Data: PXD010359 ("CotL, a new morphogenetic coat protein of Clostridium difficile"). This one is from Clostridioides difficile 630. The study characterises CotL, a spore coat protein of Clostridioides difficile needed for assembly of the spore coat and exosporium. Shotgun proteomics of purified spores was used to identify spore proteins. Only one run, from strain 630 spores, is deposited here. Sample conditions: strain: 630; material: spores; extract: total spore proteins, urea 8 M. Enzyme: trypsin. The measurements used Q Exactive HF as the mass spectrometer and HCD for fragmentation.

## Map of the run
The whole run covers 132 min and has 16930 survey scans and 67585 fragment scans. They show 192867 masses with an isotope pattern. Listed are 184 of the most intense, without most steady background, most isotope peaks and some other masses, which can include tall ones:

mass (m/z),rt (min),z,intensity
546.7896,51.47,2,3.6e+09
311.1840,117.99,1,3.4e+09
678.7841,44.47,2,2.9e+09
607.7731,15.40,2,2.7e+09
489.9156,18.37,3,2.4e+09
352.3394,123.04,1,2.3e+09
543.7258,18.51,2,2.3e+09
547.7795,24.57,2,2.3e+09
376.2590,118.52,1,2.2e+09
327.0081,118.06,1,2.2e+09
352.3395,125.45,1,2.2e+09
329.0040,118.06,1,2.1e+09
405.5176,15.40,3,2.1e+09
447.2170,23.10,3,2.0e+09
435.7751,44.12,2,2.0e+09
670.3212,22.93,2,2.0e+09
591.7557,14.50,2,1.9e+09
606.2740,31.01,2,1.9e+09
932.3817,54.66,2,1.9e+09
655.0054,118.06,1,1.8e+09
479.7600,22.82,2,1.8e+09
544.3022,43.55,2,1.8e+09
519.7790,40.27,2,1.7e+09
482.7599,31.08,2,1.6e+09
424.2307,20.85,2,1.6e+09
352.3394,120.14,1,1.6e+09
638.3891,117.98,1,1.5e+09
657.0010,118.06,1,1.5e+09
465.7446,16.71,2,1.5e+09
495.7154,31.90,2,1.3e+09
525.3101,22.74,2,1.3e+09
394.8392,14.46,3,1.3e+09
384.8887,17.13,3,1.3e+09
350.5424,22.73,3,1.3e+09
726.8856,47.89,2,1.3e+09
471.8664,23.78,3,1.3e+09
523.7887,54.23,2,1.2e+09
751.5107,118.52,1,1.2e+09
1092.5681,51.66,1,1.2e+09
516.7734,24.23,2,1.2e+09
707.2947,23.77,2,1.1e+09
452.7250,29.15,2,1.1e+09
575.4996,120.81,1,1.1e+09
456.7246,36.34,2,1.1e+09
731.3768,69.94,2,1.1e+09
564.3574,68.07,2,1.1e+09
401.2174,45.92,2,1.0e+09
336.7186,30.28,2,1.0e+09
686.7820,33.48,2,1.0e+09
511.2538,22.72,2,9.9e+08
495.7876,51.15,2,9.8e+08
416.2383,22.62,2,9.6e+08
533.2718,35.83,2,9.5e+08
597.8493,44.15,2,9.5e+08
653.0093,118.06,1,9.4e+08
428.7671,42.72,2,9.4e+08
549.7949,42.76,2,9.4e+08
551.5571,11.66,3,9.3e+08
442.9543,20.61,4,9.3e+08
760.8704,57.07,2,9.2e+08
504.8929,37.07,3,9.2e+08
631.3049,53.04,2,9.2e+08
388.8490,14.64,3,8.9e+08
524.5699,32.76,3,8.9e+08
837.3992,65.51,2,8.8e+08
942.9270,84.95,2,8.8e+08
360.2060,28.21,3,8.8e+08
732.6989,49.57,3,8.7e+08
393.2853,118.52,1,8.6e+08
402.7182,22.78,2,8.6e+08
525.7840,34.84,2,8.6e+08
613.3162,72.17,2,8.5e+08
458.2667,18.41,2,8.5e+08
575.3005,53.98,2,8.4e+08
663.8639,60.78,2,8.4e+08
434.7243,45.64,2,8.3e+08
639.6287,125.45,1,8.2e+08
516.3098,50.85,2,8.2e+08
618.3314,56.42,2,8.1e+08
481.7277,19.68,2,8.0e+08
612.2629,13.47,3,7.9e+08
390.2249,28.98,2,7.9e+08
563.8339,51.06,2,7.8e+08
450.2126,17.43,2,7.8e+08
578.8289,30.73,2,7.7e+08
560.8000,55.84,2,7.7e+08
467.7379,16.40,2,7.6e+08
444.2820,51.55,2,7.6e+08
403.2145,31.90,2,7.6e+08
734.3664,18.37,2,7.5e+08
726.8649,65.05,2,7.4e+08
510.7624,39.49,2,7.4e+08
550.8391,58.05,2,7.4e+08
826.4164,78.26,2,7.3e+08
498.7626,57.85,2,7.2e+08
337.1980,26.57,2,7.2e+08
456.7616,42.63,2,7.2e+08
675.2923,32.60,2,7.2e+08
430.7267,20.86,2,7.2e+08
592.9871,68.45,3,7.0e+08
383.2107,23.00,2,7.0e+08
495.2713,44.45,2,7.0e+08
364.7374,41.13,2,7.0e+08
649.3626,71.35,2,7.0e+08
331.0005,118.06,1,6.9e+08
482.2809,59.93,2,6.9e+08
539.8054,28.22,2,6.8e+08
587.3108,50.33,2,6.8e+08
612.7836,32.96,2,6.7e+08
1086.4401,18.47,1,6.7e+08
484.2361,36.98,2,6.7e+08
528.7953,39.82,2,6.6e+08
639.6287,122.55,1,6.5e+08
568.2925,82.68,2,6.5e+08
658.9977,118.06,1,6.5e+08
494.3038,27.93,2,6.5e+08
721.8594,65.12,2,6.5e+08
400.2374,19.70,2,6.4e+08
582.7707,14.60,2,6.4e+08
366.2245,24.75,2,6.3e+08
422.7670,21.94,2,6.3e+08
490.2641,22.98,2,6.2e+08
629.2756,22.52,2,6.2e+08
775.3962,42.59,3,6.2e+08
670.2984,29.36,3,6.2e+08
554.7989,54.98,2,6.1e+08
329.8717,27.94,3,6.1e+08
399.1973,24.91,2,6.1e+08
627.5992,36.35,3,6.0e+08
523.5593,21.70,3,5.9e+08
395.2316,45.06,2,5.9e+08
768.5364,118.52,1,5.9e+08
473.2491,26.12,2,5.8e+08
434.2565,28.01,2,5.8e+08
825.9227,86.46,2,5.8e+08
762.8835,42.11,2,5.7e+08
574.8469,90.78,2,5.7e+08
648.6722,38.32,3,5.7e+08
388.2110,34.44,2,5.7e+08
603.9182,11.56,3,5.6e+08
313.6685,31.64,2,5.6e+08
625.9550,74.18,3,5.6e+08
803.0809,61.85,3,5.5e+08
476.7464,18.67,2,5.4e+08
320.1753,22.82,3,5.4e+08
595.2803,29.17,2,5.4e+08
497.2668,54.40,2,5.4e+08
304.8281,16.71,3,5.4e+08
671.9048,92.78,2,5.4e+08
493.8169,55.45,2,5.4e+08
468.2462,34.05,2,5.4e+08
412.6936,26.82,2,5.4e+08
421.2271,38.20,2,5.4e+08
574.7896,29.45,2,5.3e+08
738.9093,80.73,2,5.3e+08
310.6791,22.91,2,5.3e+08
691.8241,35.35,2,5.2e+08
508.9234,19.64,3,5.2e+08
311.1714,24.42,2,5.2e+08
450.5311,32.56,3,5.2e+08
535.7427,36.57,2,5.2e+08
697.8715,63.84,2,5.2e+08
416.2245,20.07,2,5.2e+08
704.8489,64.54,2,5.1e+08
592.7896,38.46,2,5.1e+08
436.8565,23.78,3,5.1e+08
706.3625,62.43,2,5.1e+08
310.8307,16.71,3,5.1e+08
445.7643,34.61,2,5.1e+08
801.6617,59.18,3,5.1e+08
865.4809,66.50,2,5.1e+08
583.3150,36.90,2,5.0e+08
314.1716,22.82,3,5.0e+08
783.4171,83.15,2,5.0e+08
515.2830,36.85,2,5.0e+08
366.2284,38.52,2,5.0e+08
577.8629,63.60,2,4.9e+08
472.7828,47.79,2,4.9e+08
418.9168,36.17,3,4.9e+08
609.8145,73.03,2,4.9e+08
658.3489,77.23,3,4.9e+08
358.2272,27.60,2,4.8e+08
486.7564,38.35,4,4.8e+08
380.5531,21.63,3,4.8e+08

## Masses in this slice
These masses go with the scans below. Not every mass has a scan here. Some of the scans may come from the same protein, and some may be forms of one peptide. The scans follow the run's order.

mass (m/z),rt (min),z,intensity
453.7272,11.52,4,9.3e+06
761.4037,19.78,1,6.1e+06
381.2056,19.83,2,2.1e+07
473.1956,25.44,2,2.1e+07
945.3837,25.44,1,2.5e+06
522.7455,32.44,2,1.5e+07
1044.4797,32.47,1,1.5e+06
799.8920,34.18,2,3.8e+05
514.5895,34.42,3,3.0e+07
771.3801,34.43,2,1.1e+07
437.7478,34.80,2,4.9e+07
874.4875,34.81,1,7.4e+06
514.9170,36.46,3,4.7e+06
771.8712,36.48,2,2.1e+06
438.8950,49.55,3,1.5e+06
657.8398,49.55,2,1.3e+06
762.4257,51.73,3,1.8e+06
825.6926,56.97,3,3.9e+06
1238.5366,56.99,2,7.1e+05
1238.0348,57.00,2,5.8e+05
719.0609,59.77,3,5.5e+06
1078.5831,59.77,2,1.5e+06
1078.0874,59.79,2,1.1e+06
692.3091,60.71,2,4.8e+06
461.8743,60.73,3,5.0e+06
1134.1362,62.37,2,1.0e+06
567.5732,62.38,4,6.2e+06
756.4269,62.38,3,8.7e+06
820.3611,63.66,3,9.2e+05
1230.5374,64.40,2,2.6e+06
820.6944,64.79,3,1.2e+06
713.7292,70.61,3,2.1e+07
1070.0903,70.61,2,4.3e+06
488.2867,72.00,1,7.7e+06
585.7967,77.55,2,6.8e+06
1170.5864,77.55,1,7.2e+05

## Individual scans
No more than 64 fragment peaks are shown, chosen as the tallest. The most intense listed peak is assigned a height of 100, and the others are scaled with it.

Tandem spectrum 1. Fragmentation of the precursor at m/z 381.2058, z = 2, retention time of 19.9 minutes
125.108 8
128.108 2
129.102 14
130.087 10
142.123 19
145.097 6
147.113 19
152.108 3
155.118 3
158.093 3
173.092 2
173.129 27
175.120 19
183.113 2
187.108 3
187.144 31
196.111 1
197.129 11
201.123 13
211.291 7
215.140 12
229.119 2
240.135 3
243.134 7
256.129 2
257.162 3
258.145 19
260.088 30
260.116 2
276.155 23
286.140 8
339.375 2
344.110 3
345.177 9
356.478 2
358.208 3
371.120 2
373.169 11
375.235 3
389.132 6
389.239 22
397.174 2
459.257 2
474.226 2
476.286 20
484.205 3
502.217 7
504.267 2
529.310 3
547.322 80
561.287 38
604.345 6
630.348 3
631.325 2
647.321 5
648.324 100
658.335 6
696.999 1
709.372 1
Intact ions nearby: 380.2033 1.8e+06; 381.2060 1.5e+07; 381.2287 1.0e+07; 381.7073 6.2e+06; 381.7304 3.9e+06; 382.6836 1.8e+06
Peak identities: 147.113 = y1, 276.155 = y2, 389.239 = y3, 504.267 = y4, 561.287 = y5, 648.324 = y6, 201.123 = b2, 258.145 = b3, 373.169 = b4, 129.102 = y1-H2O, 130.087 = y1-NH3, 183.113 = b2-H2O, 240.135 = b3-H2O, 173.129 = a2, 345.177 = a4, 215.140 = int. LE-CO, 229.119 = int. DL, 243.134 = int. LE, 260.088 = int. SGD, 286.140 = int. GDL
What it could be: {"LSGDLEK": 0.99}
Source protein: endopeptidase La (CD630_05640, Q189A7)

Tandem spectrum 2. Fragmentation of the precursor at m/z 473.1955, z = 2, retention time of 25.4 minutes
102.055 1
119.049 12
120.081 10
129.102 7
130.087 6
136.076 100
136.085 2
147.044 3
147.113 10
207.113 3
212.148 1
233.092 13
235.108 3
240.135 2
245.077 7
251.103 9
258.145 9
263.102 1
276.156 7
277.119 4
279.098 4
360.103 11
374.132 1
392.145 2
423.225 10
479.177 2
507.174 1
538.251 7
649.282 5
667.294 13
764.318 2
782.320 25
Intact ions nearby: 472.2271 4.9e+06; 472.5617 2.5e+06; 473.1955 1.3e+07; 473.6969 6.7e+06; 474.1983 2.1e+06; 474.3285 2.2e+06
Peak identities: 147.113 = y1, 276.156 = y2, 423.225 = y3, 538.251 = y4, 667.294 = y5, 782.320 = y6, 279.098 = b2, 129.102 = y1-H2O, 130.087 = y1-NH3, 258.145 = y2-H2O, 649.282 = y5-H2O, 251.103 = a2, 235.108 = int. DF-CO, 245.077 = int. DE, 263.102 = int. DF, 277.119 = int. FE, 360.103 = int. DED, 374.132 = int. EDF-H2O, 392.145 = int. EDF, 507.174 = int. DEDF, 102.055 = E immonium, 120.081 = F immonium, 136.076 = Y immonium
What it could be: {"YDEDFEK": 0.99}
Source protein: endopeptidase La (CD630_05640, Q189A7)

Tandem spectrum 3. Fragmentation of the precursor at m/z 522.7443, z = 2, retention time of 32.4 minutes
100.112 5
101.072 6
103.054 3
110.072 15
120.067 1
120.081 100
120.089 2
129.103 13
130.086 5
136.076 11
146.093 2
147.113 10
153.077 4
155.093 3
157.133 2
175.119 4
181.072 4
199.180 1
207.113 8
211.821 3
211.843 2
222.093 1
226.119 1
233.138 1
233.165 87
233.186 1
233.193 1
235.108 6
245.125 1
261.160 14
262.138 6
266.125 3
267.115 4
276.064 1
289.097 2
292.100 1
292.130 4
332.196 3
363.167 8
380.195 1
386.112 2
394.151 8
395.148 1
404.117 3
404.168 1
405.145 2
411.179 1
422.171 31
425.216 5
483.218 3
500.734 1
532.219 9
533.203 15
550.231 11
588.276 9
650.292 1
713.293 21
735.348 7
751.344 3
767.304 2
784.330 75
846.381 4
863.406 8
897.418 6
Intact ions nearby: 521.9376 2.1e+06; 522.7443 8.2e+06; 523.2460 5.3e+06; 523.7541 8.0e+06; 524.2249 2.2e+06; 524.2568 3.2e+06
Peak identities: 147.113 = y1, 262.138 = y2, 422.171 = y3, 550.231 = y4, 713.293 = y5, 784.330 = y6, 897.418 = y7, 261.160 = b2, 332.196 = b3, 129.103 = y1-H2O, 130.086 = y1-NH3, 405.145 = y3-NH3, 532.219 = y4-H2O, 533.203 = y4-NH3, 767.304 = y6-NH3, 233.165 = a2, 207.113 = int. AY-CO, 235.108 = int. AY, 276.064 = int. C(+57.02)D, 289.097 = int. QC(+57.02), 292.130 = int. YQ, 363.167 = int. AYQ, 101.072 = Q immonium, 120.081 = F immonium, 136.076 = Y immonium
What it could be: {"FIAYQC(+57.02)DK": 0.99}
Source protein: endopeptidase La (CD630_05640, Q189A7)

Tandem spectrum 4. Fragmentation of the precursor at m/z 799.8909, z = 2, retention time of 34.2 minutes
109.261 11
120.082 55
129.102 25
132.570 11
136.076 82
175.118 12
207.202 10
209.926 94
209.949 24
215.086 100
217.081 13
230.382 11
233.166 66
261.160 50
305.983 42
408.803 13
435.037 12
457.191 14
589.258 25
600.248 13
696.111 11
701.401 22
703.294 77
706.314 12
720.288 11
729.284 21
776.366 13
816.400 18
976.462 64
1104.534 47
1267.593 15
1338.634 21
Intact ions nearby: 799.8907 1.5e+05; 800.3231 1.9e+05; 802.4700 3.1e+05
Relative to scan 3, this peptide measures about 554.29 Da heavier. The peaks in common include scan 3's b2. Shifted by that mass: scan 3's y1 to 701.401 (y5 here), y3 to 976.462 (y7 here), y4 to 1104.534 (y8 here), y5 to 1267.593 (y9 here), y6 to 1338.634 (y10 here).
Peak identities: 175.118 = y1, 701.401 = y5, 976.462 = y7, 1104.534 = y8, 1267.593 = y9, 1338.634 = y10, 261.160 = b2, 233.166 = a2, 120.082 = F immonium, 136.076 = Y immonium
What it could be: {"FIAYQC(+57.02)DK(+57.02)NNLR": 0.70}
Source protein: endopeptidase La (CD630_05640, Q189A7), if the peptide is right

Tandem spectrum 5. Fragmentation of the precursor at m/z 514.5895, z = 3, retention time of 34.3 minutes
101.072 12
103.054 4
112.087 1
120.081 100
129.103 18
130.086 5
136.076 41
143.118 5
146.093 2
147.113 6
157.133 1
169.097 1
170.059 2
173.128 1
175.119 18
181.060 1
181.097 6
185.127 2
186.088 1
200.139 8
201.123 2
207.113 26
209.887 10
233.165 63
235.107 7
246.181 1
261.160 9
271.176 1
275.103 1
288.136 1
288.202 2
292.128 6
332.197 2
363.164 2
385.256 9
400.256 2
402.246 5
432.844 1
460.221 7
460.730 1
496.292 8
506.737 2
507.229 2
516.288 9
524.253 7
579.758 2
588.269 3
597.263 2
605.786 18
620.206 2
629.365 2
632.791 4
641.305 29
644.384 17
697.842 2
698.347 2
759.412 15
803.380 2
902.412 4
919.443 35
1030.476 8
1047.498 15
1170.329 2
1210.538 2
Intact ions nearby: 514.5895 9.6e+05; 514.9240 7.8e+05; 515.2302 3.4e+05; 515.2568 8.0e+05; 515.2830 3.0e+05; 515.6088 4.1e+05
Against scan 3, the neutral mass is about 497.27 Da heavier. The peaks in common include that scan's b2 and b3. Moved by the same mass: scan 3's y1 to 644.384 (y5 here), y2 to 759.412 (y6 here), y3 to 919.443 (y7 here), y4 to 1047.498 (y8 here).
Peak identities: 175.119 = y1, 288.202 = y2, 402.246 = y3, 516.288 = y4, 644.384 = y5, 759.412 = y6, 919.443 = y7, 460.221 = y7++, 1047.498 = y8, 524.253 = y8++, 605.786 = y9++, 641.305 = y10++, 697.842 = y11++, 261.160 = b2, 332.197 = b3, 271.176 = y2-NH3, 902.412 = y7-NH3, 1030.476 = y8-NH3, 632.791 = y10-NH3++, 233.165 = a2, 157.133 = int. IA-CO, 185.127 = int. IA, 207.113 = int. AY-CO, 235.107 = int. AY, 292.128 = int. YQ, 363.164 = int. AYQ, 101.072 = Q immonium, 112.087 = R-NH3 immonium, 120.081 = F immonium, 136.076 = Y immonium, 698.347 = y11++ M+1
What it could be: {"FIAYQC(+57.02)DKNNLR": 0.99}
Source protein: endopeptidase La (CD630_05640, Q189A7)

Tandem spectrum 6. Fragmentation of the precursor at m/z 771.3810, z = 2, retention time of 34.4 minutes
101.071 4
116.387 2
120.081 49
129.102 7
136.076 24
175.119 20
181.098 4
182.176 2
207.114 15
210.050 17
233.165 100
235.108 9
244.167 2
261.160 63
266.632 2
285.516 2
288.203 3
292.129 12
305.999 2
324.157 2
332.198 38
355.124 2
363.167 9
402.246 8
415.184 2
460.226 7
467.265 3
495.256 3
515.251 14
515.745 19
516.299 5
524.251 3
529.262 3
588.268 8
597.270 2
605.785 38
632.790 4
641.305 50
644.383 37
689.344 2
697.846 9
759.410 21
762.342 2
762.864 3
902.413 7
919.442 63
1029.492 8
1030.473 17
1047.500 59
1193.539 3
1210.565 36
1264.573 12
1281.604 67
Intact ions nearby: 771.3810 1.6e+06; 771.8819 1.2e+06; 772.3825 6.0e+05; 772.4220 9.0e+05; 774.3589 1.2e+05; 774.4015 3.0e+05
Same neutral mass as scan 5, at another charge and at about the same time. The peaks in common include that scan's y6, y7, y7++, y8, y8++, y9++, y10++ and y11++.
Peak identities: 175.119 = y1, 288.203 = y2, 402.246 = y3, 644.383 = y5, 759.410 = y6, 919.442 = y7, 460.226 = y7++, 1047.500 = y8, 524.251 = y8++, 1210.565 = y9, 605.785 = y9++, 1281.604 = y10, 641.305 = y10++, 697.846 = y11++, 261.160 = b2, 332.198 = b3, 495.256 = b4, 902.413 = y7-NH3, 1029.492 = y8-H2O, 1030.473 = y8-NH3, 515.251 = y8-H2O++, 515.745 = y8-NH3++, 1193.539 = y9-NH3, 597.270 = y9-NH3++, 1264.573 = y10-NH3, 632.790 = y10-NH3++, 233.165 = a2, 467.265 = a4, 762.864 = parent-NH3++, 207.114 = int. AY-CO, 235.108 = int. AY, 292.129 = int. YQ, 363.167 = int. AYQ, 101.071 = Q immonium, 120.081 = F immonium, 136.076 = Y immonium
What it could be: {"FIAYQC(+57.02)DKNNLR": 0.99}
Source protein: endopeptidase La (CD630_05640, Q189A7)

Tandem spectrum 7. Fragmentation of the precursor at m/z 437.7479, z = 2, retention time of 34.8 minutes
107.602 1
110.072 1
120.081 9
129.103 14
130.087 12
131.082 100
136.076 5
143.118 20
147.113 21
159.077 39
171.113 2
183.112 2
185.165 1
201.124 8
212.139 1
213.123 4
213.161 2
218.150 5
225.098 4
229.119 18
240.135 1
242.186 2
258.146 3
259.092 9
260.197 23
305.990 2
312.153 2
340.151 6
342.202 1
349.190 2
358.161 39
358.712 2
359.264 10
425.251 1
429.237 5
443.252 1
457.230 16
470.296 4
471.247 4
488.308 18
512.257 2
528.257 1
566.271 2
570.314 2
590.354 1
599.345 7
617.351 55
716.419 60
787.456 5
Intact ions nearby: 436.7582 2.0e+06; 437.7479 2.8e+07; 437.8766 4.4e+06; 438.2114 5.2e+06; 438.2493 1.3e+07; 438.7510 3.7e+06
Peak identities: 147.113 = y1, 260.197 = y2, 359.264 = y3, 488.308 = y4, 617.351 = y5, 716.419 = y6, 358.712 = y6++, 787.456 = y7, 159.077 = b2, 258.146 = b3, 129.103 = y1-H2O, 130.087 = y1-NH3, 242.186 = y2-H2O, 470.296 = y4-H2O, 599.345 = y5-H2O, 240.135 = b3-H2O, 131.082 = a2, 429.237 = parent-NH3++, 143.118 = int. AV-CO, 171.113 = int. AV, 185.165 = int. VI-CO, 201.124 = int. VE-CO, 213.161 = int. VI, 229.119 = int. VE, 259.092 = int. EE, 340.151 = int. VEE-H2O, 342.202 = int. EVI, 358.161 = int. VEE, 457.230 = int. VEEV, 471.247 = int. EEVI
What it could be: {"SAVEEVIK": 0.99}
Source protein: endopeptidase La (CD630_05640, Q189A7)

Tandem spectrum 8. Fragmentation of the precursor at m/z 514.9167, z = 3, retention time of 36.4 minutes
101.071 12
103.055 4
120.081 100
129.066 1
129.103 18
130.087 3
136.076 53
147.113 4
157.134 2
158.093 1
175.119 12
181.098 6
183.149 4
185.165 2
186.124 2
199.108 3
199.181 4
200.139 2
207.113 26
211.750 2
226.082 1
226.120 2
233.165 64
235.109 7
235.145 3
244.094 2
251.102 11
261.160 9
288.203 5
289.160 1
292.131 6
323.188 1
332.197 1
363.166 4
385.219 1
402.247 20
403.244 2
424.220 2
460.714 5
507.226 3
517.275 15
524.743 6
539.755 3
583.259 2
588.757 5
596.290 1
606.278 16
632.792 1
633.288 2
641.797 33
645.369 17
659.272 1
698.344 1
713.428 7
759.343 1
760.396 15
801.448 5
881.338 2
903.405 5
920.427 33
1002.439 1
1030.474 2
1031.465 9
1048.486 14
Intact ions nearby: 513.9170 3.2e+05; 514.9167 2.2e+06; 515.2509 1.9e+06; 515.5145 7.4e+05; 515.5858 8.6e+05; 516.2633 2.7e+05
Against scan 6, the neutral mass is about 0.98 Da heavier. Shared peaks include scan 6's b2, b3, y1, y2 and y3. Shifted by that mass, divided by the ion's charge: scan 6's y5 to 645.369, y6 to 760.396, y7 to 920.427, y7++ to 460.714, y8 to 1048.486.
Peak identities: 175.119 = y1, 288.203 = y2, 402.247 = y3, 517.275 = y4, 645.369 = y5, 323.188 = y5++, 760.396 = y6, 920.427 = y7, 460.714 = y7++, 1048.486 = y8, 524.743 = y8++, 606.278 = y9++, 641.797 = y10++, 698.344 = y11++, 261.160 = b2, 332.197 = b3, 158.093 = y1-NH3, 385.219 = y3-NH3, 903.405 = y7-NH3, 1030.474 = y8-H2O, 1031.465 = y8-NH3, 632.792 = y10-H2O++, 633.288 = y10-NH3++, 233.165 = a2, 207.113 = int. AY-CO, 235.109 = int. AY, 292.131 = int. YQ, 363.166 = int. AYQ, 101.071 = Q immonium, 120.081 = F immonium, 136.076 = Y immonium
What it could be: {"FIAYQC(+57.02)DKN(+0.98)NLR": 0.98}
Source protein: endopeptidase La (CD630_05640, Q189A7)

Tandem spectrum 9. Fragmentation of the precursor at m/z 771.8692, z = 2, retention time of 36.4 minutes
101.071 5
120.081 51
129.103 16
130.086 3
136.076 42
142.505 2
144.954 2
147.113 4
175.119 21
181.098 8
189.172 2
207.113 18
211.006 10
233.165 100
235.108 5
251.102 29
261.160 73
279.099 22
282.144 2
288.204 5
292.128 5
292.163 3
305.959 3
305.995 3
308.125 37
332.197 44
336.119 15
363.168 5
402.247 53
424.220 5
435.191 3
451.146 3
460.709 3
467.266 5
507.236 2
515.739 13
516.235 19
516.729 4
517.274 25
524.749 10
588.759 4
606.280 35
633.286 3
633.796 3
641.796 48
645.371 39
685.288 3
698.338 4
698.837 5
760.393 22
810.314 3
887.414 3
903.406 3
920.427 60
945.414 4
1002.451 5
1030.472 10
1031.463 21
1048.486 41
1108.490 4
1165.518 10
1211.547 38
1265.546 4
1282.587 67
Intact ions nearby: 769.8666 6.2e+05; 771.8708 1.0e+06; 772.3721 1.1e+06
The same neutral mass as scan 8, at another charge and at about the same time. Recurring here: that scan's y5, y6, y7, y8, y8++, y9++, y10++ and y11++.
Peak identities: 175.119 = y1, 288.204 = y2, 402.247 = y3, 517.274 = y4, 645.371 = y5, 760.393 = y6, 920.427 = y7, 1048.486 = y8, 524.749 = y8++, 1211.547 = y9, 606.280 = y9++, 1282.587 = y10, 641.796 = y10++, 698.338 = y11++, 261.160 = b2, 332.197 = b3, 903.406 = y7-NH3, 1030.472 = y8-H2O, 1031.463 = y8-NH3, 515.739 = y8-H2O++, 516.235 = y8-NH3++, 633.286 = y10-NH3++, 233.165 = a2, 207.113 = int. AY-CO, 235.108 = int. AY, 292.128 = int. YQ, 363.168 = int. AYQ, 101.071 = Q immonium, 120.081 = F immonium, 136.076 = Y immonium, 698.837 = y11++ M+1
What it could be: {"FIAYQC(+57.02)DKN(+0.98)NLR": 0.99}
Source protein: endopeptidase La (CD630_05640, Q189A7)

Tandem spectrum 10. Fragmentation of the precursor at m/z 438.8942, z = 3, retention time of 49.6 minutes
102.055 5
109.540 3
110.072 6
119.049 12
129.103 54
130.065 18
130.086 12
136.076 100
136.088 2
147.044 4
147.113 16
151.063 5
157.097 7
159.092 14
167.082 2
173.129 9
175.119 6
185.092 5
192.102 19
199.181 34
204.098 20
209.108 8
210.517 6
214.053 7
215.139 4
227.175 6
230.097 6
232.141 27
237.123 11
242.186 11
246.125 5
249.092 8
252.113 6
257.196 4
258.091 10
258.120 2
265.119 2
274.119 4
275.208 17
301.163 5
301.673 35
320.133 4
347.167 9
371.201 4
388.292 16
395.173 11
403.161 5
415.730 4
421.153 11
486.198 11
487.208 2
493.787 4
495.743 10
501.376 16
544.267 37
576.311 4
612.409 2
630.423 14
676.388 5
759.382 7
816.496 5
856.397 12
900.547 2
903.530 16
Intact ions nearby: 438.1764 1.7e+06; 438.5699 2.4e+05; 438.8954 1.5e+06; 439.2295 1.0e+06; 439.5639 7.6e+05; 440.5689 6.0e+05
Peak identities: 147.113 = y1, 275.208 = y2, 388.292 = y3, 501.376 = y4, 630.423 = y5, 816.496 = y6, 903.530 = y7, 576.311 = y9++, 265.119 = b2, 129.103 = y1-H2O, 130.086 = y1-NH3, 257.196 = y2-H2O, 612.409 = y5-H2O, 237.123 = a2, 403.161 = int. SWE, 421.153 = int. M(+15.99)SW, 102.055 = E immonium, 136.076 = Y immonium, 159.092 = W immonium
What it could be: {"YTM(+15.99)SWEILKK": 0.90}
Source protein: endopeptidase La (CD630_05640, Q189A7)

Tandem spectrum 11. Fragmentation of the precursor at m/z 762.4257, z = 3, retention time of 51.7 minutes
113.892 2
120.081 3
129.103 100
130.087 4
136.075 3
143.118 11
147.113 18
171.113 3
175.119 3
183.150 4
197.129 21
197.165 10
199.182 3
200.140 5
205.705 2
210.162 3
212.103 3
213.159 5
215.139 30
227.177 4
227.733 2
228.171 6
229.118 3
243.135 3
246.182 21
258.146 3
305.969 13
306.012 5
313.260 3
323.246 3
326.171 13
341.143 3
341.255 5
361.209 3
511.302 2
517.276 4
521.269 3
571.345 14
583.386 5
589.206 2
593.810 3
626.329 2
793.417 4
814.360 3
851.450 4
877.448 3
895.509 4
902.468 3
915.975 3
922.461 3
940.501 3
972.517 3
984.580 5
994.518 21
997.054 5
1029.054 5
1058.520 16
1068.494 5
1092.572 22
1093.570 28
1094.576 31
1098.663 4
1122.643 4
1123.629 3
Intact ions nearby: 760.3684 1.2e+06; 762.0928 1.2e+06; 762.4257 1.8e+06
Peak identities: 147.113 = y1, 246.182 = y2, 361.209 = y3, 571.345 = y5, 1058.520 = y9, 593.810 = y10++, 228.171 = b2, 341.255 = b3, 583.386 = b5, 984.580 = b9, 129.103 = y1-H2O, 130.087 = y1-NH3, 994.518 = y9-CH4SO, 210.162 = b2-H2O, 323.246 = b3-H2O, 313.260 = a3, 326.171 = int. PLD, 341.143 = int. PEN
What it could be: {"KVILETQTAIKPENM(+15.99)PLDVK selected as M+2": 0.85, "KVILETQ(+0.98)TAIKPENM(+15.99)PLDVK selected as M+1": 0.15}
Deamidation and a 13C precursor both add about 1 Da.
Source protein: endopeptidase La (CD630_05640, Q189A7)

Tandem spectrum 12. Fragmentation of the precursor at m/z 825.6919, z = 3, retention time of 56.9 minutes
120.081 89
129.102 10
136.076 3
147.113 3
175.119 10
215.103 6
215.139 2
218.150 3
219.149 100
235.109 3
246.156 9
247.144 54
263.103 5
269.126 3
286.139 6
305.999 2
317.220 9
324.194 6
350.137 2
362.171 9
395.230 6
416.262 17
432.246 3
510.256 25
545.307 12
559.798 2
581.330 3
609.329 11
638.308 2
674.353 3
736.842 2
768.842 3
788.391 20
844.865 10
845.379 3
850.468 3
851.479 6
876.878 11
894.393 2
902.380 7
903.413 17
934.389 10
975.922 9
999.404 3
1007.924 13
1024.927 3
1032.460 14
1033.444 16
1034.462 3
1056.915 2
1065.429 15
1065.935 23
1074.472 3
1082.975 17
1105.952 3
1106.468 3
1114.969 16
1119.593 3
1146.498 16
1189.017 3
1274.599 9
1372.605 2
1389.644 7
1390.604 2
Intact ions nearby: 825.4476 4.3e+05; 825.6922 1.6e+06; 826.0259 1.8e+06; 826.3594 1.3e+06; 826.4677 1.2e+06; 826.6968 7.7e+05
Peak identities: 175.119 = y1, 246.156 = y2, 416.262 = y4, 545.307 = y5, 674.353 = y6, 788.391 = y7, 903.413 = y8, 1032.460 = y9, 1146.498 = y10, 1274.599 = y11, 1389.644 = y12, 768.842 = y13++, 876.878 = y15++, 934.389 = y16++, 1007.924 = y17++, 1065.429 = y18++, 1114.969 = y19++, 247.144 = b2, 1372.605 = y12-NH3, 975.922 = y17-CH4SO++, 999.404 = y17-NH3++, 1056.915 = y18-NH3++, 1082.975 = y19-CH4SO++, 1105.952 = y19-H2O++, 1106.468 = b19-H2O++, 219.149 = a2, 215.103 = int. VD, 235.109 = int. DF-CO, 263.103 = int. DF, 350.137 = int. FDS, 362.171 = int. FVD, 120.081 = F immonium, 1065.935 = y18++ M+1
What it could be: {"VFVDFDSEM(+15.99)DKNEDNEEGIAR": 0.99}
Source protein: endopeptidase La (CD630_05640, Q189A7)

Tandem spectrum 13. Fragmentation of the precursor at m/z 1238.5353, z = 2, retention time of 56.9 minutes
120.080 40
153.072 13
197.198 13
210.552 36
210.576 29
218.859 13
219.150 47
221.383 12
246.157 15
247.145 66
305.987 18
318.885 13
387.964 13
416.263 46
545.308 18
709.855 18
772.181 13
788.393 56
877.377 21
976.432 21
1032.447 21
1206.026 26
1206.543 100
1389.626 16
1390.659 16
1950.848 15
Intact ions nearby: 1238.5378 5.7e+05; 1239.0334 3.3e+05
Peak identities: 246.157 = y2, 416.263 = y4, 545.308 = y5, 788.393 = y7, 1389.626 = y12, 247.145 = b2, 219.150 = a2, 120.080 = F immonium
What it could be: {"VFVDFDSEM(+15.99)DKNEDNEEGIAR selected as M+1": 0.90}
Source protein: endopeptidase La (CD630_05640, Q189A7)

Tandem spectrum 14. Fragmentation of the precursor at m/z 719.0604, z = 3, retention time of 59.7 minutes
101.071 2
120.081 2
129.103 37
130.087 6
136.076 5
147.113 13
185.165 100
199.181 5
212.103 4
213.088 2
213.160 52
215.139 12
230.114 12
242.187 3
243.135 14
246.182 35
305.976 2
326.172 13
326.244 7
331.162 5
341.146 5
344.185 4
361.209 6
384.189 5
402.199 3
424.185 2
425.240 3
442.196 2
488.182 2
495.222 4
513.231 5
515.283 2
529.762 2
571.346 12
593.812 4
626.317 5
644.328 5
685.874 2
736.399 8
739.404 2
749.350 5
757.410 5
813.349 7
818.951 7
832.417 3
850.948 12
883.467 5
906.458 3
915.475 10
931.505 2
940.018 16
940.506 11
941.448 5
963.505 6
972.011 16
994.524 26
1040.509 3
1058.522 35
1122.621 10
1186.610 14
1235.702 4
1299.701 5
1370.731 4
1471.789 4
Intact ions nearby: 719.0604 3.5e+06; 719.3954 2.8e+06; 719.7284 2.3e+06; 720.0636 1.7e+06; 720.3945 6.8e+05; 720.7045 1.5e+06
Peak identities: 147.113 = y1, 246.182 = y2, 361.209 = y3, 571.346 = y5, 832.417 = y7, 1058.522 = y9, 529.762 = y9++, 1186.610 = y10, 593.812 = y10++, 1299.701 = y11, 1370.731 = y12, 685.874 = y12++, 1471.789 = y13, 736.399 = y13++, 850.948 = y15++, 915.475 = y16++, 972.011 = y17++, 213.160 = b2, 326.244 = b3, 129.103 = y1-H2O, 130.087 = y1-NH3, 344.185 = y3-NH3, 994.524 = y9-CH4SO, 1040.509 = y9-H2O, 1122.621 = y10-CH4SO, 1235.702 = y11-CH4SO, 818.951 = y15-CH4SO++, 883.467 = y16-CH4SO++, 906.458 = y16-H2O++, 940.018 = y17-CH4SO++, 963.505 = y17-NH3++, 185.165 = a2, 212.103 = int. TQ-H2O, 215.139 = int. LE-CO, 230.114 = int. TQ, 242.187 = int. IK, 243.135 = int. LE, 326.172 = int. PLD, 331.162 = int. TQT, 341.146 = int. PEN, 402.199 = int. TQTA, 425.240 = int. PLDV, 488.182 = int. PENM(+15.99), 101.071 = Q immonium
What it could be: {"VILETQTAIKPENM(+15.99)PLDVK": 0.99}
Source protein: endopeptidase La (CD630_05640, Q189A7)

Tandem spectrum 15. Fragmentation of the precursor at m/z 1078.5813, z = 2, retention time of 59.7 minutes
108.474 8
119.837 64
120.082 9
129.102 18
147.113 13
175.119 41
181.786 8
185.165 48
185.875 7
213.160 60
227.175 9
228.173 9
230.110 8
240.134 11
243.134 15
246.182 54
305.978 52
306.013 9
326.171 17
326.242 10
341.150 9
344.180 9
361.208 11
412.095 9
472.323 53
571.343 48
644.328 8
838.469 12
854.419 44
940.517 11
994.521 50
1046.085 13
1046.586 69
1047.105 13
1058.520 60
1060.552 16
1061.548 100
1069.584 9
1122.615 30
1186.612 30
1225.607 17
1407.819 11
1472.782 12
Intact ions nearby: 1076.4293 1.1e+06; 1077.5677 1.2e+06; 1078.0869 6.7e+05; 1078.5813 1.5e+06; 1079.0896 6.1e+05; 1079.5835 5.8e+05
Peak identities: 147.113 = y1, 246.182 = y2, 361.208 = y3, 571.343 = y5, 1058.520 = y9, 1186.612 = y10, 213.160 = b2, 326.242 = b3, 129.102 = y1-H2O, 344.180 = y3-NH3, 994.521 = y9-CH4SO, 1122.615 = y10-CH4SO, 838.469 = b8-H2O, 185.165 = a2, 1046.085 = parent-CH4SO++, 1069.584 = parent-NH3++, 326.171 = int. PLD, 1046.586 = parent-CH4SO++ M+1
What it could be: {"VILETQTAIKPENM(+15.99)PLDVK selected as M+1": 0.80, "VILETQ(+0.98)TAIKPENM(+15.99)PLDVK": 0.10}
Deamidation and a 13C precursor both add about 1 Da.
Source protein: endopeptidase La (CD630_05640, Q189A7)

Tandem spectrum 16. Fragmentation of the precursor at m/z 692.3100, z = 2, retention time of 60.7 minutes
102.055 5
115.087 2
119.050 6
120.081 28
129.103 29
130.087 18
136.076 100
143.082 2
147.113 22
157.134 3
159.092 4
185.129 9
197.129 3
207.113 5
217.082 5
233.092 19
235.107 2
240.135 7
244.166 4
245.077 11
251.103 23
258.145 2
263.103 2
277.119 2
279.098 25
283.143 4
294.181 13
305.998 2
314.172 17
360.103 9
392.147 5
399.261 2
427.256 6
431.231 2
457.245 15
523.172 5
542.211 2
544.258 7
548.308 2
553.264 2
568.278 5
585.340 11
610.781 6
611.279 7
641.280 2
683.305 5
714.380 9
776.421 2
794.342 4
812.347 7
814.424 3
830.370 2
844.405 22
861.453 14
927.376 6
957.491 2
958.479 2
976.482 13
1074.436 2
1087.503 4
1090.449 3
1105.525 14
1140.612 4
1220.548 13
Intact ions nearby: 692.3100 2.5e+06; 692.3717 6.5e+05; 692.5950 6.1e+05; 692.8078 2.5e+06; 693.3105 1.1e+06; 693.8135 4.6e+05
Compared with scan 2, the neutral mass is about 438.23 Da heavier. Recurring here: that scan's b2 and y1. Shifted by that mass: scan 2's y2 to 714.380 (y5 here), y3 to 861.453 (y6 here), y4 to 976.482 (y7 here), y5 to 1105.525 (y8 here), y6 to 1220.548 (y9 here).
Peak identities: 147.113 = y1, 294.181 = y2, 457.245 = y3, 585.340 = y4, 714.380 = y5, 861.453 = y6, 431.231 = y6++, 976.482 = y7, 1105.525 = y8, 553.264 = y8++, 1220.548 = y9, 610.781 = y9++, 279.098 = b2, 523.172 = b4, 927.376 = b7, 1090.449 = b8, 129.103 = y1-H2O, 130.087 = y1-NH3, 958.479 = y7-H2O, 1087.503 = y8-H2O, 544.258 = y8-H2O++, 251.103 = a2, 683.305 = parent-H2O++, 217.082 = int. DE-CO, 235.107 = int. DF-CO, 240.135 = int. EK-H2O, 245.077 = int. DE, 258.145 = int. EK, 263.103 = int. DF, 277.119 = int. FE, 360.103 = int. DED, 392.147 = int. EDF, 568.278 = int. FEKY, 102.055 = E immonium, 120.081 = F immonium, 136.076 = Y immonium, 611.279 = y9++ M+1
What it could be: {"YDEDFEKYFK": 0.99}
Source protein: endopeptidase La (CD630_05640, Q189A7)

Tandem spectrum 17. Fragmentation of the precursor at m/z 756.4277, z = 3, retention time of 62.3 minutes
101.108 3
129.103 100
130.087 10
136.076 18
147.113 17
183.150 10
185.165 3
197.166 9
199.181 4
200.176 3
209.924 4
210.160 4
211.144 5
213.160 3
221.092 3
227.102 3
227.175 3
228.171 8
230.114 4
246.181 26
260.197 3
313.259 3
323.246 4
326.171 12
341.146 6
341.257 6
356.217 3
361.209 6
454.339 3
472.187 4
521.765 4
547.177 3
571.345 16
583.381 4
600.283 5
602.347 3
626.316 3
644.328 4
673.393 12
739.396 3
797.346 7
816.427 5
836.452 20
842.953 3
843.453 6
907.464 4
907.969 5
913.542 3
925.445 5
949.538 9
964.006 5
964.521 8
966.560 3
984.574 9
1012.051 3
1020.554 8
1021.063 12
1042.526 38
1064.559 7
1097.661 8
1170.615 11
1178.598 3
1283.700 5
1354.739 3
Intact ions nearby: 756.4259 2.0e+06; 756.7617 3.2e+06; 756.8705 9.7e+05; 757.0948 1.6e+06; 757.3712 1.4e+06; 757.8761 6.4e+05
Relative to scan 14, this peptide measures about 112.10 Da heavier. The peaks in common include that scan's y1, y2, y3 and y5. Shifted by that mass: that scan's y9 to 1170.615 (y10 here).
Peak identities: 147.113 = y1, 246.181 = y2, 361.209 = y3, 571.345 = y5, 816.427 = y7, 1042.526 = y9, 521.765 = y9++, 1170.615 = y10, 1283.700 = y11, 1354.739 = y12, 842.953 = y15++, 907.464 = y16++, 964.006 = y17++, 1020.554 = y18++, 228.171 = b2, 341.257 = b3, 454.339 = b4, 583.381 = b5, 913.542 = b8, 984.574 = b9, 1097.661 = b10, 129.103 = y1-H2O, 130.087 = y1-NH3, 1012.051 = y18-NH3++, 210.160 = b2-H2O, 211.144 = b2-NH3, 323.246 = b3-H2O, 966.560 = b9-H2O, 101.108 = a1, 200.176 = a2, 313.259 = a3, 185.165 = int. VI-CO, 199.181 = int. IL-CO, 213.160 = int. VI, 227.102 = int. PE, 227.175 = int. IL, 230.114 = int. TQ, 326.171 = int. PLD, 341.146 = int. PEN, 356.217 = int. ILE, 472.187 = int. PENM, 907.969 = y16++ M+1, 1021.063 = y18++ M+1
What it could be: {"KVILETQTAIKPENMPLDVK": 0.99}
Source protein: endopeptidase La (CD630_05640, Q189A7)
Probable second peptide in the scan: YGNNDLYADNILK, 2+, precursor 756.87. Ions: 221.092 = b2, 260.197 = y2, 602.347 = y5, 836.452 = y7, 949.538 = y8, 1064.559 = y9, 1178.598 = y10

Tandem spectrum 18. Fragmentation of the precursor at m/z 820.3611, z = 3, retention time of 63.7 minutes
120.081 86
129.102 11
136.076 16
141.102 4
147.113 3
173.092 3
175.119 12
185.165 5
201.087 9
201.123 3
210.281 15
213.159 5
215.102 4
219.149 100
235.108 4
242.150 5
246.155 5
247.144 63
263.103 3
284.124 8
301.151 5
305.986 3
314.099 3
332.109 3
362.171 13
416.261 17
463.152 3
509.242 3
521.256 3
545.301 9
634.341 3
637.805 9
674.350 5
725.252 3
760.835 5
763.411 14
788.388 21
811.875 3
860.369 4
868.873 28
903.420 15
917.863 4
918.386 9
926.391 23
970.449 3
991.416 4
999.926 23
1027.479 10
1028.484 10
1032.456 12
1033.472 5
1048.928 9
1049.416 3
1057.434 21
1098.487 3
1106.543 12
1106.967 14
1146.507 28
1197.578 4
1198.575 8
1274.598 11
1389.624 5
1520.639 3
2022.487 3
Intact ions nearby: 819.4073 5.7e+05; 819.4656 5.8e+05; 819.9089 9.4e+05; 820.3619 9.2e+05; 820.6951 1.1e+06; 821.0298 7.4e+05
Against scan 12, the neutral mass is about 15.99 Da lighter. Recurring here: that scan's y5, y6, y7, y8, y9, y10, y11 and y12. Moved by the same mass, divided by the ion's charge: that scan's y13++ to 760.835, y15++ to 868.873, y16++ to 926.391, y17++ to 999.926, y18++ to 1057.434.
Peak identities: 175.119 = y1, 246.155 = y2, 416.261 = y4, 545.301 = y5, 674.350 = y6, 788.388 = y7, 903.420 = y8, 1032.456 = y9, 1146.507 = y10, 1274.598 = y11, 637.805 = y11++, 1389.624 = y12, 760.835 = y13++, 868.873 = y15++, 926.391 = y16++, 999.926 = y17++, 1057.434 = y18++, 1106.967 = y19++, 247.144 = b2, 860.369 = y15-NH3++, 917.863 = y16-NH3++, 991.416 = y17-NH3++, 1048.928 = y18-NH3++, 219.149 = a2, 215.102 = int. VD, 235.108 = int. DF-CO, 242.150 = int. GIA, 263.103 = int. DF, 314.099 = int. DSE-H2O, 332.109 = int. DSE, 362.171 = int. FVD, 463.152 = int. DSEM, 509.242 = int. FVDF, 120.081 = F immonium
What it could be: {"VFVDFDSEMDKNEDNEEGIAR": 0.99}
Source protein: endopeptidase La (CD630_05640, Q189A7)

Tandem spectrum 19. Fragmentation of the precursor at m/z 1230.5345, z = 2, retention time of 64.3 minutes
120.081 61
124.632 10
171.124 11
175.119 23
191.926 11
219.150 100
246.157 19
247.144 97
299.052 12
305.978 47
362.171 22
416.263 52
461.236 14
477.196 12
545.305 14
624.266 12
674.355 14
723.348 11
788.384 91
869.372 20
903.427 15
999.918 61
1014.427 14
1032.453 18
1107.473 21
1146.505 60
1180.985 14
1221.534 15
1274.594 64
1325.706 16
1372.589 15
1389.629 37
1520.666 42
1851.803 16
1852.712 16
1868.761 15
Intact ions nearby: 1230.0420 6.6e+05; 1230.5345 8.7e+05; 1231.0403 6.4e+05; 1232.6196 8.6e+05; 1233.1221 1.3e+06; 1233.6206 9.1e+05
Peak identities: 175.119 = y1, 246.157 = y2, 416.263 = y4, 545.305 = y5, 674.355 = y6, 788.384 = y7, 903.427 = y8, 1032.453 = y9, 1146.505 = y10, 1274.594 = y11, 1389.629 = y12, 1520.666 = y13, 1851.803 = y16, 999.918 = y17++, 247.144 = b2, 461.236 = b4, 723.348 = b6, 1107.473 = b19++, 1372.589 = y12-NH3, 219.150 = a2, 1221.534 = parent-NH3++, 362.171 = int. FVD, 477.196 = int. VDFD, 120.081 = F immonium
What it could be: {"VFVDFDSEMDKNEDNEEGIAR selected as M+1": 0.99}
Source protein: endopeptidase La (CD630_05640, Q189A7)

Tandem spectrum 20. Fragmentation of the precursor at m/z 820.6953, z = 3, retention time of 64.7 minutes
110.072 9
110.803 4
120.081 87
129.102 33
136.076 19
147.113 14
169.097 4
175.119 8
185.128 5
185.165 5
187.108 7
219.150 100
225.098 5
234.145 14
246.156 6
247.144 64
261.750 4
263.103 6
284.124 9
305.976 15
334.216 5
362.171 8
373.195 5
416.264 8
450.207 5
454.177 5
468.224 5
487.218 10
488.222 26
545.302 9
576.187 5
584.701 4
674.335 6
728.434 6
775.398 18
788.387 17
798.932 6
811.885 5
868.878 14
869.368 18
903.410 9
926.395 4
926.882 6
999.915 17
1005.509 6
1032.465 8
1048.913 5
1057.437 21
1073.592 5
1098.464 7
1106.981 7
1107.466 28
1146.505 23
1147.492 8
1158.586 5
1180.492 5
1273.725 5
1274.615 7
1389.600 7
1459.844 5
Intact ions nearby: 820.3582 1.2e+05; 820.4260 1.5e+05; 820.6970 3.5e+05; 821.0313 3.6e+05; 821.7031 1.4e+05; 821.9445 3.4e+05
Peak identities: 175.119 = y1, 246.156 = y2, 416.264 = y4, 545.302 = y5, 674.335 = y6, 788.387 = y7, 903.410 = y8, 1032.465 = y9, 1146.505 = y10, 1274.615 = y11, 1389.600 = y12, 868.878 = y15++, 926.395 = y16++, 999.915 = y17++, 1057.437 = y18++, 1106.981 = y19++, 1180.492 = y20++, 247.144 = b2, 1107.466 = b19++, 1048.913 = y18-NH3++, 1098.464 = b19-H2O++, 219.150 = a2, 185.128 = int. IA, 263.103 = int. DF, 362.171 = int. FVD, 487.218 = int. DKNE, 120.081 = F immonium
What it could be: {"VFVDFDSEMDKNEDNEEGIAR selected as M+1": 0.99}
Source protein: endopeptidase La (CD630_05640, Q189A7)

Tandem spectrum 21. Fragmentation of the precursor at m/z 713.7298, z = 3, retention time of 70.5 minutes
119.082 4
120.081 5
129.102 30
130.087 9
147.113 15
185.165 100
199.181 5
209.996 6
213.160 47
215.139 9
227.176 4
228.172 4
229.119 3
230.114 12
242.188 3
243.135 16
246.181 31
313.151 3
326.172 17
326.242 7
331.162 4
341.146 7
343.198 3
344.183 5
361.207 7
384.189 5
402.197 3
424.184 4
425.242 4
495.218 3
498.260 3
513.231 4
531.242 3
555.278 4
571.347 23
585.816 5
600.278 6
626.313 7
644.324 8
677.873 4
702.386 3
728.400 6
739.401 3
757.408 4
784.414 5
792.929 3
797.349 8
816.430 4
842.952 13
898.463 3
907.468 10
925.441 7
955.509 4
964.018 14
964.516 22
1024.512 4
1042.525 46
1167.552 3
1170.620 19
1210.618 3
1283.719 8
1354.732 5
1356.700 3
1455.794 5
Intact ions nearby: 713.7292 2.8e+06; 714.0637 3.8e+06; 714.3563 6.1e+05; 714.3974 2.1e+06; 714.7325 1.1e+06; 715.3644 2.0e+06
Relative to scan 14, the neutral mass is about 15.99 Da lighter. Shared peaks include that scan's b2, b3, y1, y2, y3 and y5. Moved by the same mass, divided by the ion's charge: that scan's y7 to 816.430, y9 to 1042.525, y10 to 1170.620, y10++ to 585.816, y11 to 1283.719.
Peak identities: 147.113 = y1, 246.181 = y2, 361.207 = y3, 571.347 = y5, 702.386 = y6, 816.430 = y7, 1042.525 = y9, 1170.620 = y10, 585.816 = y10++, 1283.719 = y11, 1354.732 = y12, 677.873 = y12++, 1455.794 = y13, 728.400 = y13++, 842.952 = y15++, 907.468 = y16++, 964.018 = y17++, 213.160 = b2, 326.242 = b3, 129.102 = y1-H2O, 130.087 = y1-NH3, 228.172 = y2-H2O, 343.198 = y3-H2O, 344.183 = y3-NH3, 1024.512 = y9-H2O, 898.463 = y16-H2O++, 955.509 = y17-NH3++, 185.165 = a2, 199.181 = int. IL-CO, 215.139 = int. LE-CO, 227.176 = int. IL, 229.119 = int. LD, 230.114 = int. TQ, 242.188 = int. IK, 243.135 = int. LE, 313.151 = int. TQT-H2O, 326.172 = int. PLD, 331.162 = int. TQT, 341.146 = int. PEN, 402.197 = int. TQTA, 425.242 = int. PLDV, 964.516 = y17++ M+1
What it could be: {"VILETQTAIKPENMPLDVK": 0.99}
Source protein: endopeptidase La (CD630_05640, Q189A7)

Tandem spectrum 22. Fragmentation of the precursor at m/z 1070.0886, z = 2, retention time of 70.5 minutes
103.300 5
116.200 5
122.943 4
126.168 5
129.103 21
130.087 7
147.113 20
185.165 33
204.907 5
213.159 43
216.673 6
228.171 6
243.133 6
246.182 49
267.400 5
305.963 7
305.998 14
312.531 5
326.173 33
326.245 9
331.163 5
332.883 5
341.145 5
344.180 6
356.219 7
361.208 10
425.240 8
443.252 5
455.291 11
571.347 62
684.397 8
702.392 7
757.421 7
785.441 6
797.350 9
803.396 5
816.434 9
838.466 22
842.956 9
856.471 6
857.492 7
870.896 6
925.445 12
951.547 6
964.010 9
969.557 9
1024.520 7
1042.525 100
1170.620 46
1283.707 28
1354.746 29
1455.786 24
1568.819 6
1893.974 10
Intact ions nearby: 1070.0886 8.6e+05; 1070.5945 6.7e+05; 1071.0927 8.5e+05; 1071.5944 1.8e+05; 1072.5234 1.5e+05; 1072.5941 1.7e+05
The same neutral mass as scan 21, at another charge and at about the same time. Recurring here: that scan's y7, y9, y10, y11, y12, y13, y15++ and y17++.
Peak identities: 147.113 = y1, 246.182 = y2, 361.208 = y3, 571.347 = y5, 702.392 = y6, 816.434 = y7, 1042.525 = y9, 1170.620 = y10, 1283.707 = y11, 1354.746 = y12, 1455.786 = y13, 842.956 = y15++, 964.010 = y17++, 213.159 = b2, 326.245 = b3, 455.291 = b4, 684.397 = b6, 785.441 = b7, 856.471 = b8, 969.557 = b9, 1568.819 = b14, 1893.974 = b17, 129.103 = y1-H2O, 130.087 = y1-NH3, 228.171 = y2-H2O, 344.180 = y3-NH3, 1024.520 = y9-H2O, 838.466 = b8-H2O, 951.547 = b9-H2O, 185.165 = a2, 243.133 = int. LE, 326.173 = int. PLD, 331.163 = int. TQT, 341.145 = int. PEN, 356.219 = int. ILE, 425.240 = int. PLDV
What it could be: {"VILETQTAIKPENMPLDVK": 0.99}
Source protein: endopeptidase La (CD630_05640, Q189A7)

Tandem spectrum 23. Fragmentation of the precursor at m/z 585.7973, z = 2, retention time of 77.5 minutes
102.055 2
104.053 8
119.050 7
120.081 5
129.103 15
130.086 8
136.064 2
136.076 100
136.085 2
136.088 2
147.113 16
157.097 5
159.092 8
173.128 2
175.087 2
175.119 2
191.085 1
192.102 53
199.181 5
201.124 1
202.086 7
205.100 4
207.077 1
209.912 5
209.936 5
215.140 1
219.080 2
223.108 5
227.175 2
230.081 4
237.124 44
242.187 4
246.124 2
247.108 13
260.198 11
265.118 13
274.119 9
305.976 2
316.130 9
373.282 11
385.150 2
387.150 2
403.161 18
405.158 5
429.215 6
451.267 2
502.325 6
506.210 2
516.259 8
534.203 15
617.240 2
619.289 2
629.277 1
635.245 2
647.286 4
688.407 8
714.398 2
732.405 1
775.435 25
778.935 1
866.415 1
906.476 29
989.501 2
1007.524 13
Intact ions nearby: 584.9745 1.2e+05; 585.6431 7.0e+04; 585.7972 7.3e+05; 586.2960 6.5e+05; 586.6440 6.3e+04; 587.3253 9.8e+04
Peak identities: 147.113 = y1, 260.198 = y2, 373.282 = y3, 502.325 = y4, 688.407 = y5, 775.435 = y6, 906.476 = y7, 1007.524 = y8, 265.118 = b2, 129.103 = y1-H2O, 130.086 = y1-NH3, 242.187 = y2-H2O, 247.108 = b2-H2O, 237.124 = a2, 191.085 = int. MS-CO, 199.181 = int. IL-CO, 219.080 = int. MS, 227.175 = int. IL, 246.124 = int. SW-CO, 274.119 = int. SW, 316.130 = int. WE, 385.150 = int. SWE-H2O, 387.150 = int. MSW-H2O, 403.161 = int. SWE, 405.158 = int. MSW, 429.215 = int. WEI, 506.210 = int. TMSW, 534.203 = int. MSWE, 102.055 = E immonium, 104.053 = M immonium, 136.076 = Y immonium, 159.092 = W immonium
What it could be: {"YTMSWEILK": 0.99}
Source protein: endopeptidase La (CD630_05640, Q189A7)

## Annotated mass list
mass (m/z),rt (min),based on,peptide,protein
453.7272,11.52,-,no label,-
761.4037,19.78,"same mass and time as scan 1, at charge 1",LSGDLEK,endopeptidase La (Q189A7)
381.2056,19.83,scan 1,LSGDLEK,endopeptidase La (Q189A7)
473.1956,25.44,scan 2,YDEDFEK,endopeptidase La (Q189A7)
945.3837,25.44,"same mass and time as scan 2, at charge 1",YDEDFEK,endopeptidase La (Q189A7)
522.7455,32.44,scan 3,FIAYQC(+57.02)DK,endopeptidase La (Q189A7)
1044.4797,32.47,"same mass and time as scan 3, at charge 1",FIAYQC(+57.02)DK,endopeptidase La (Q189A7)
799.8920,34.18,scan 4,FIAYQC(+57.02)DK(+57.02)NNLR (uncertain),"endopeptidase La (Q189A7), if the peptide is right"
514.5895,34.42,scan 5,FIAYQC(+57.02)DKNNLR,endopeptidase La (Q189A7)
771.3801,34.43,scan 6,FIAYQC(+57.02)DKNNLR,endopeptidase La (Q189A7)
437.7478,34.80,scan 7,SAVEEVIK,endopeptidase La (Q189A7)
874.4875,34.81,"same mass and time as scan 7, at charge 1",SAVEEVIK,endopeptidase La (Q189A7)
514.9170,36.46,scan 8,FIAYQC(+57.02)DKN(+0.98)NLR,endopeptidase La (Q189A7)
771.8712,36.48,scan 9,FIAYQC(+57.02)DKN(+0.98)NLR,endopeptidase La (Q189A7)
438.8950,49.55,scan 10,YTM(+15.99)SWEILKK,endopeptidase La (Q189A7)
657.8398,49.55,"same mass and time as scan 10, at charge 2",YTM(+15.99)SWEILKK,endopeptidase La (Q189A7)
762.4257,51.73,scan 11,KVILETQTAIKPENM(+15.99)PLDVK selected as M+2,endopeptidase La (Q189A7)
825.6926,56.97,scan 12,VFVDFDSEM(+15.99)DKNEDNEEGIAR,endopeptidase La (Q189A7)
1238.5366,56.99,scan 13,VFVDFDSEM(+15.99)DKNEDNEEGIAR selected as M+1,endopeptidase La (Q189A7)
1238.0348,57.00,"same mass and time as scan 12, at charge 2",VFVDFDSEM(+15.99)DKNEDNEEGIAR,endopeptidase La (Q189A7)
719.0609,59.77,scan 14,VILETQTAIKPENM(+15.99)PLDVK,endopeptidase La (Q189A7)
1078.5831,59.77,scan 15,VILETQTAIKPENM(+15.99)PLDVK selected as M+1 (uncertain),endopeptidase La (Q189A7)
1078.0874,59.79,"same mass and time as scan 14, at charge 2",VILETQTAIKPENM(+15.99)PLDVK,endopeptidase La (Q189A7)
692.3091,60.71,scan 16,YDEDFEKYFK,endopeptidase La (Q189A7)
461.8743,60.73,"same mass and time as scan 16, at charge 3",YDEDFEKYFK,endopeptidase La (Q189A7)
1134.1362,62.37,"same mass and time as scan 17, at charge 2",KVILETQTAIKPENMPLDVK,endopeptidase La (Q189A7)
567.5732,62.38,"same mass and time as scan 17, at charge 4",KVILETQTAIKPENMPLDVK,endopeptidase La (Q189A7)
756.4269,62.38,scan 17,KVILETQTAIKPENMPLDVK,endopeptidase La (Q189A7)
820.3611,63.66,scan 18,VFVDFDSEMDKNEDNEEGIAR,endopeptidase La (Q189A7)
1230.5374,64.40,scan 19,VFVDFDSEMDKNEDNEEGIAR selected as M+1,endopeptidase La (Q189A7)
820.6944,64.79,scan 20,VFVDFDSEMDKNEDNEEGIAR selected as M+1,endopeptidase La (Q189A7)
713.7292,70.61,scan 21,VILETQTAIKPENMPLDVK,endopeptidase La (Q189A7)
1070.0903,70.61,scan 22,VILETQTAIKPENMPLDVK,endopeptidase La (Q189A7)
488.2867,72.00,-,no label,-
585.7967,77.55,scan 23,YTMSWEILK,endopeptidase La (Q189A7)
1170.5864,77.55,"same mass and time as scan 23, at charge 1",YTMSWEILK,endopeptidase La (Q189A7)

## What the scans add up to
- Scans 1, 2, 3, 5, 6, 7, 8, 9, 10, 11, 12, 13, 14, 15, 16, 17, 18, 19, 20, 21, 22 and 23: 11 peptides of endopeptidase La (CD630_05640, Q189A7). These scans cover residues 345-354, 360-379, 395-437, 442-449 and 454-460 of its 745 residues. Scan 4 may belong here too.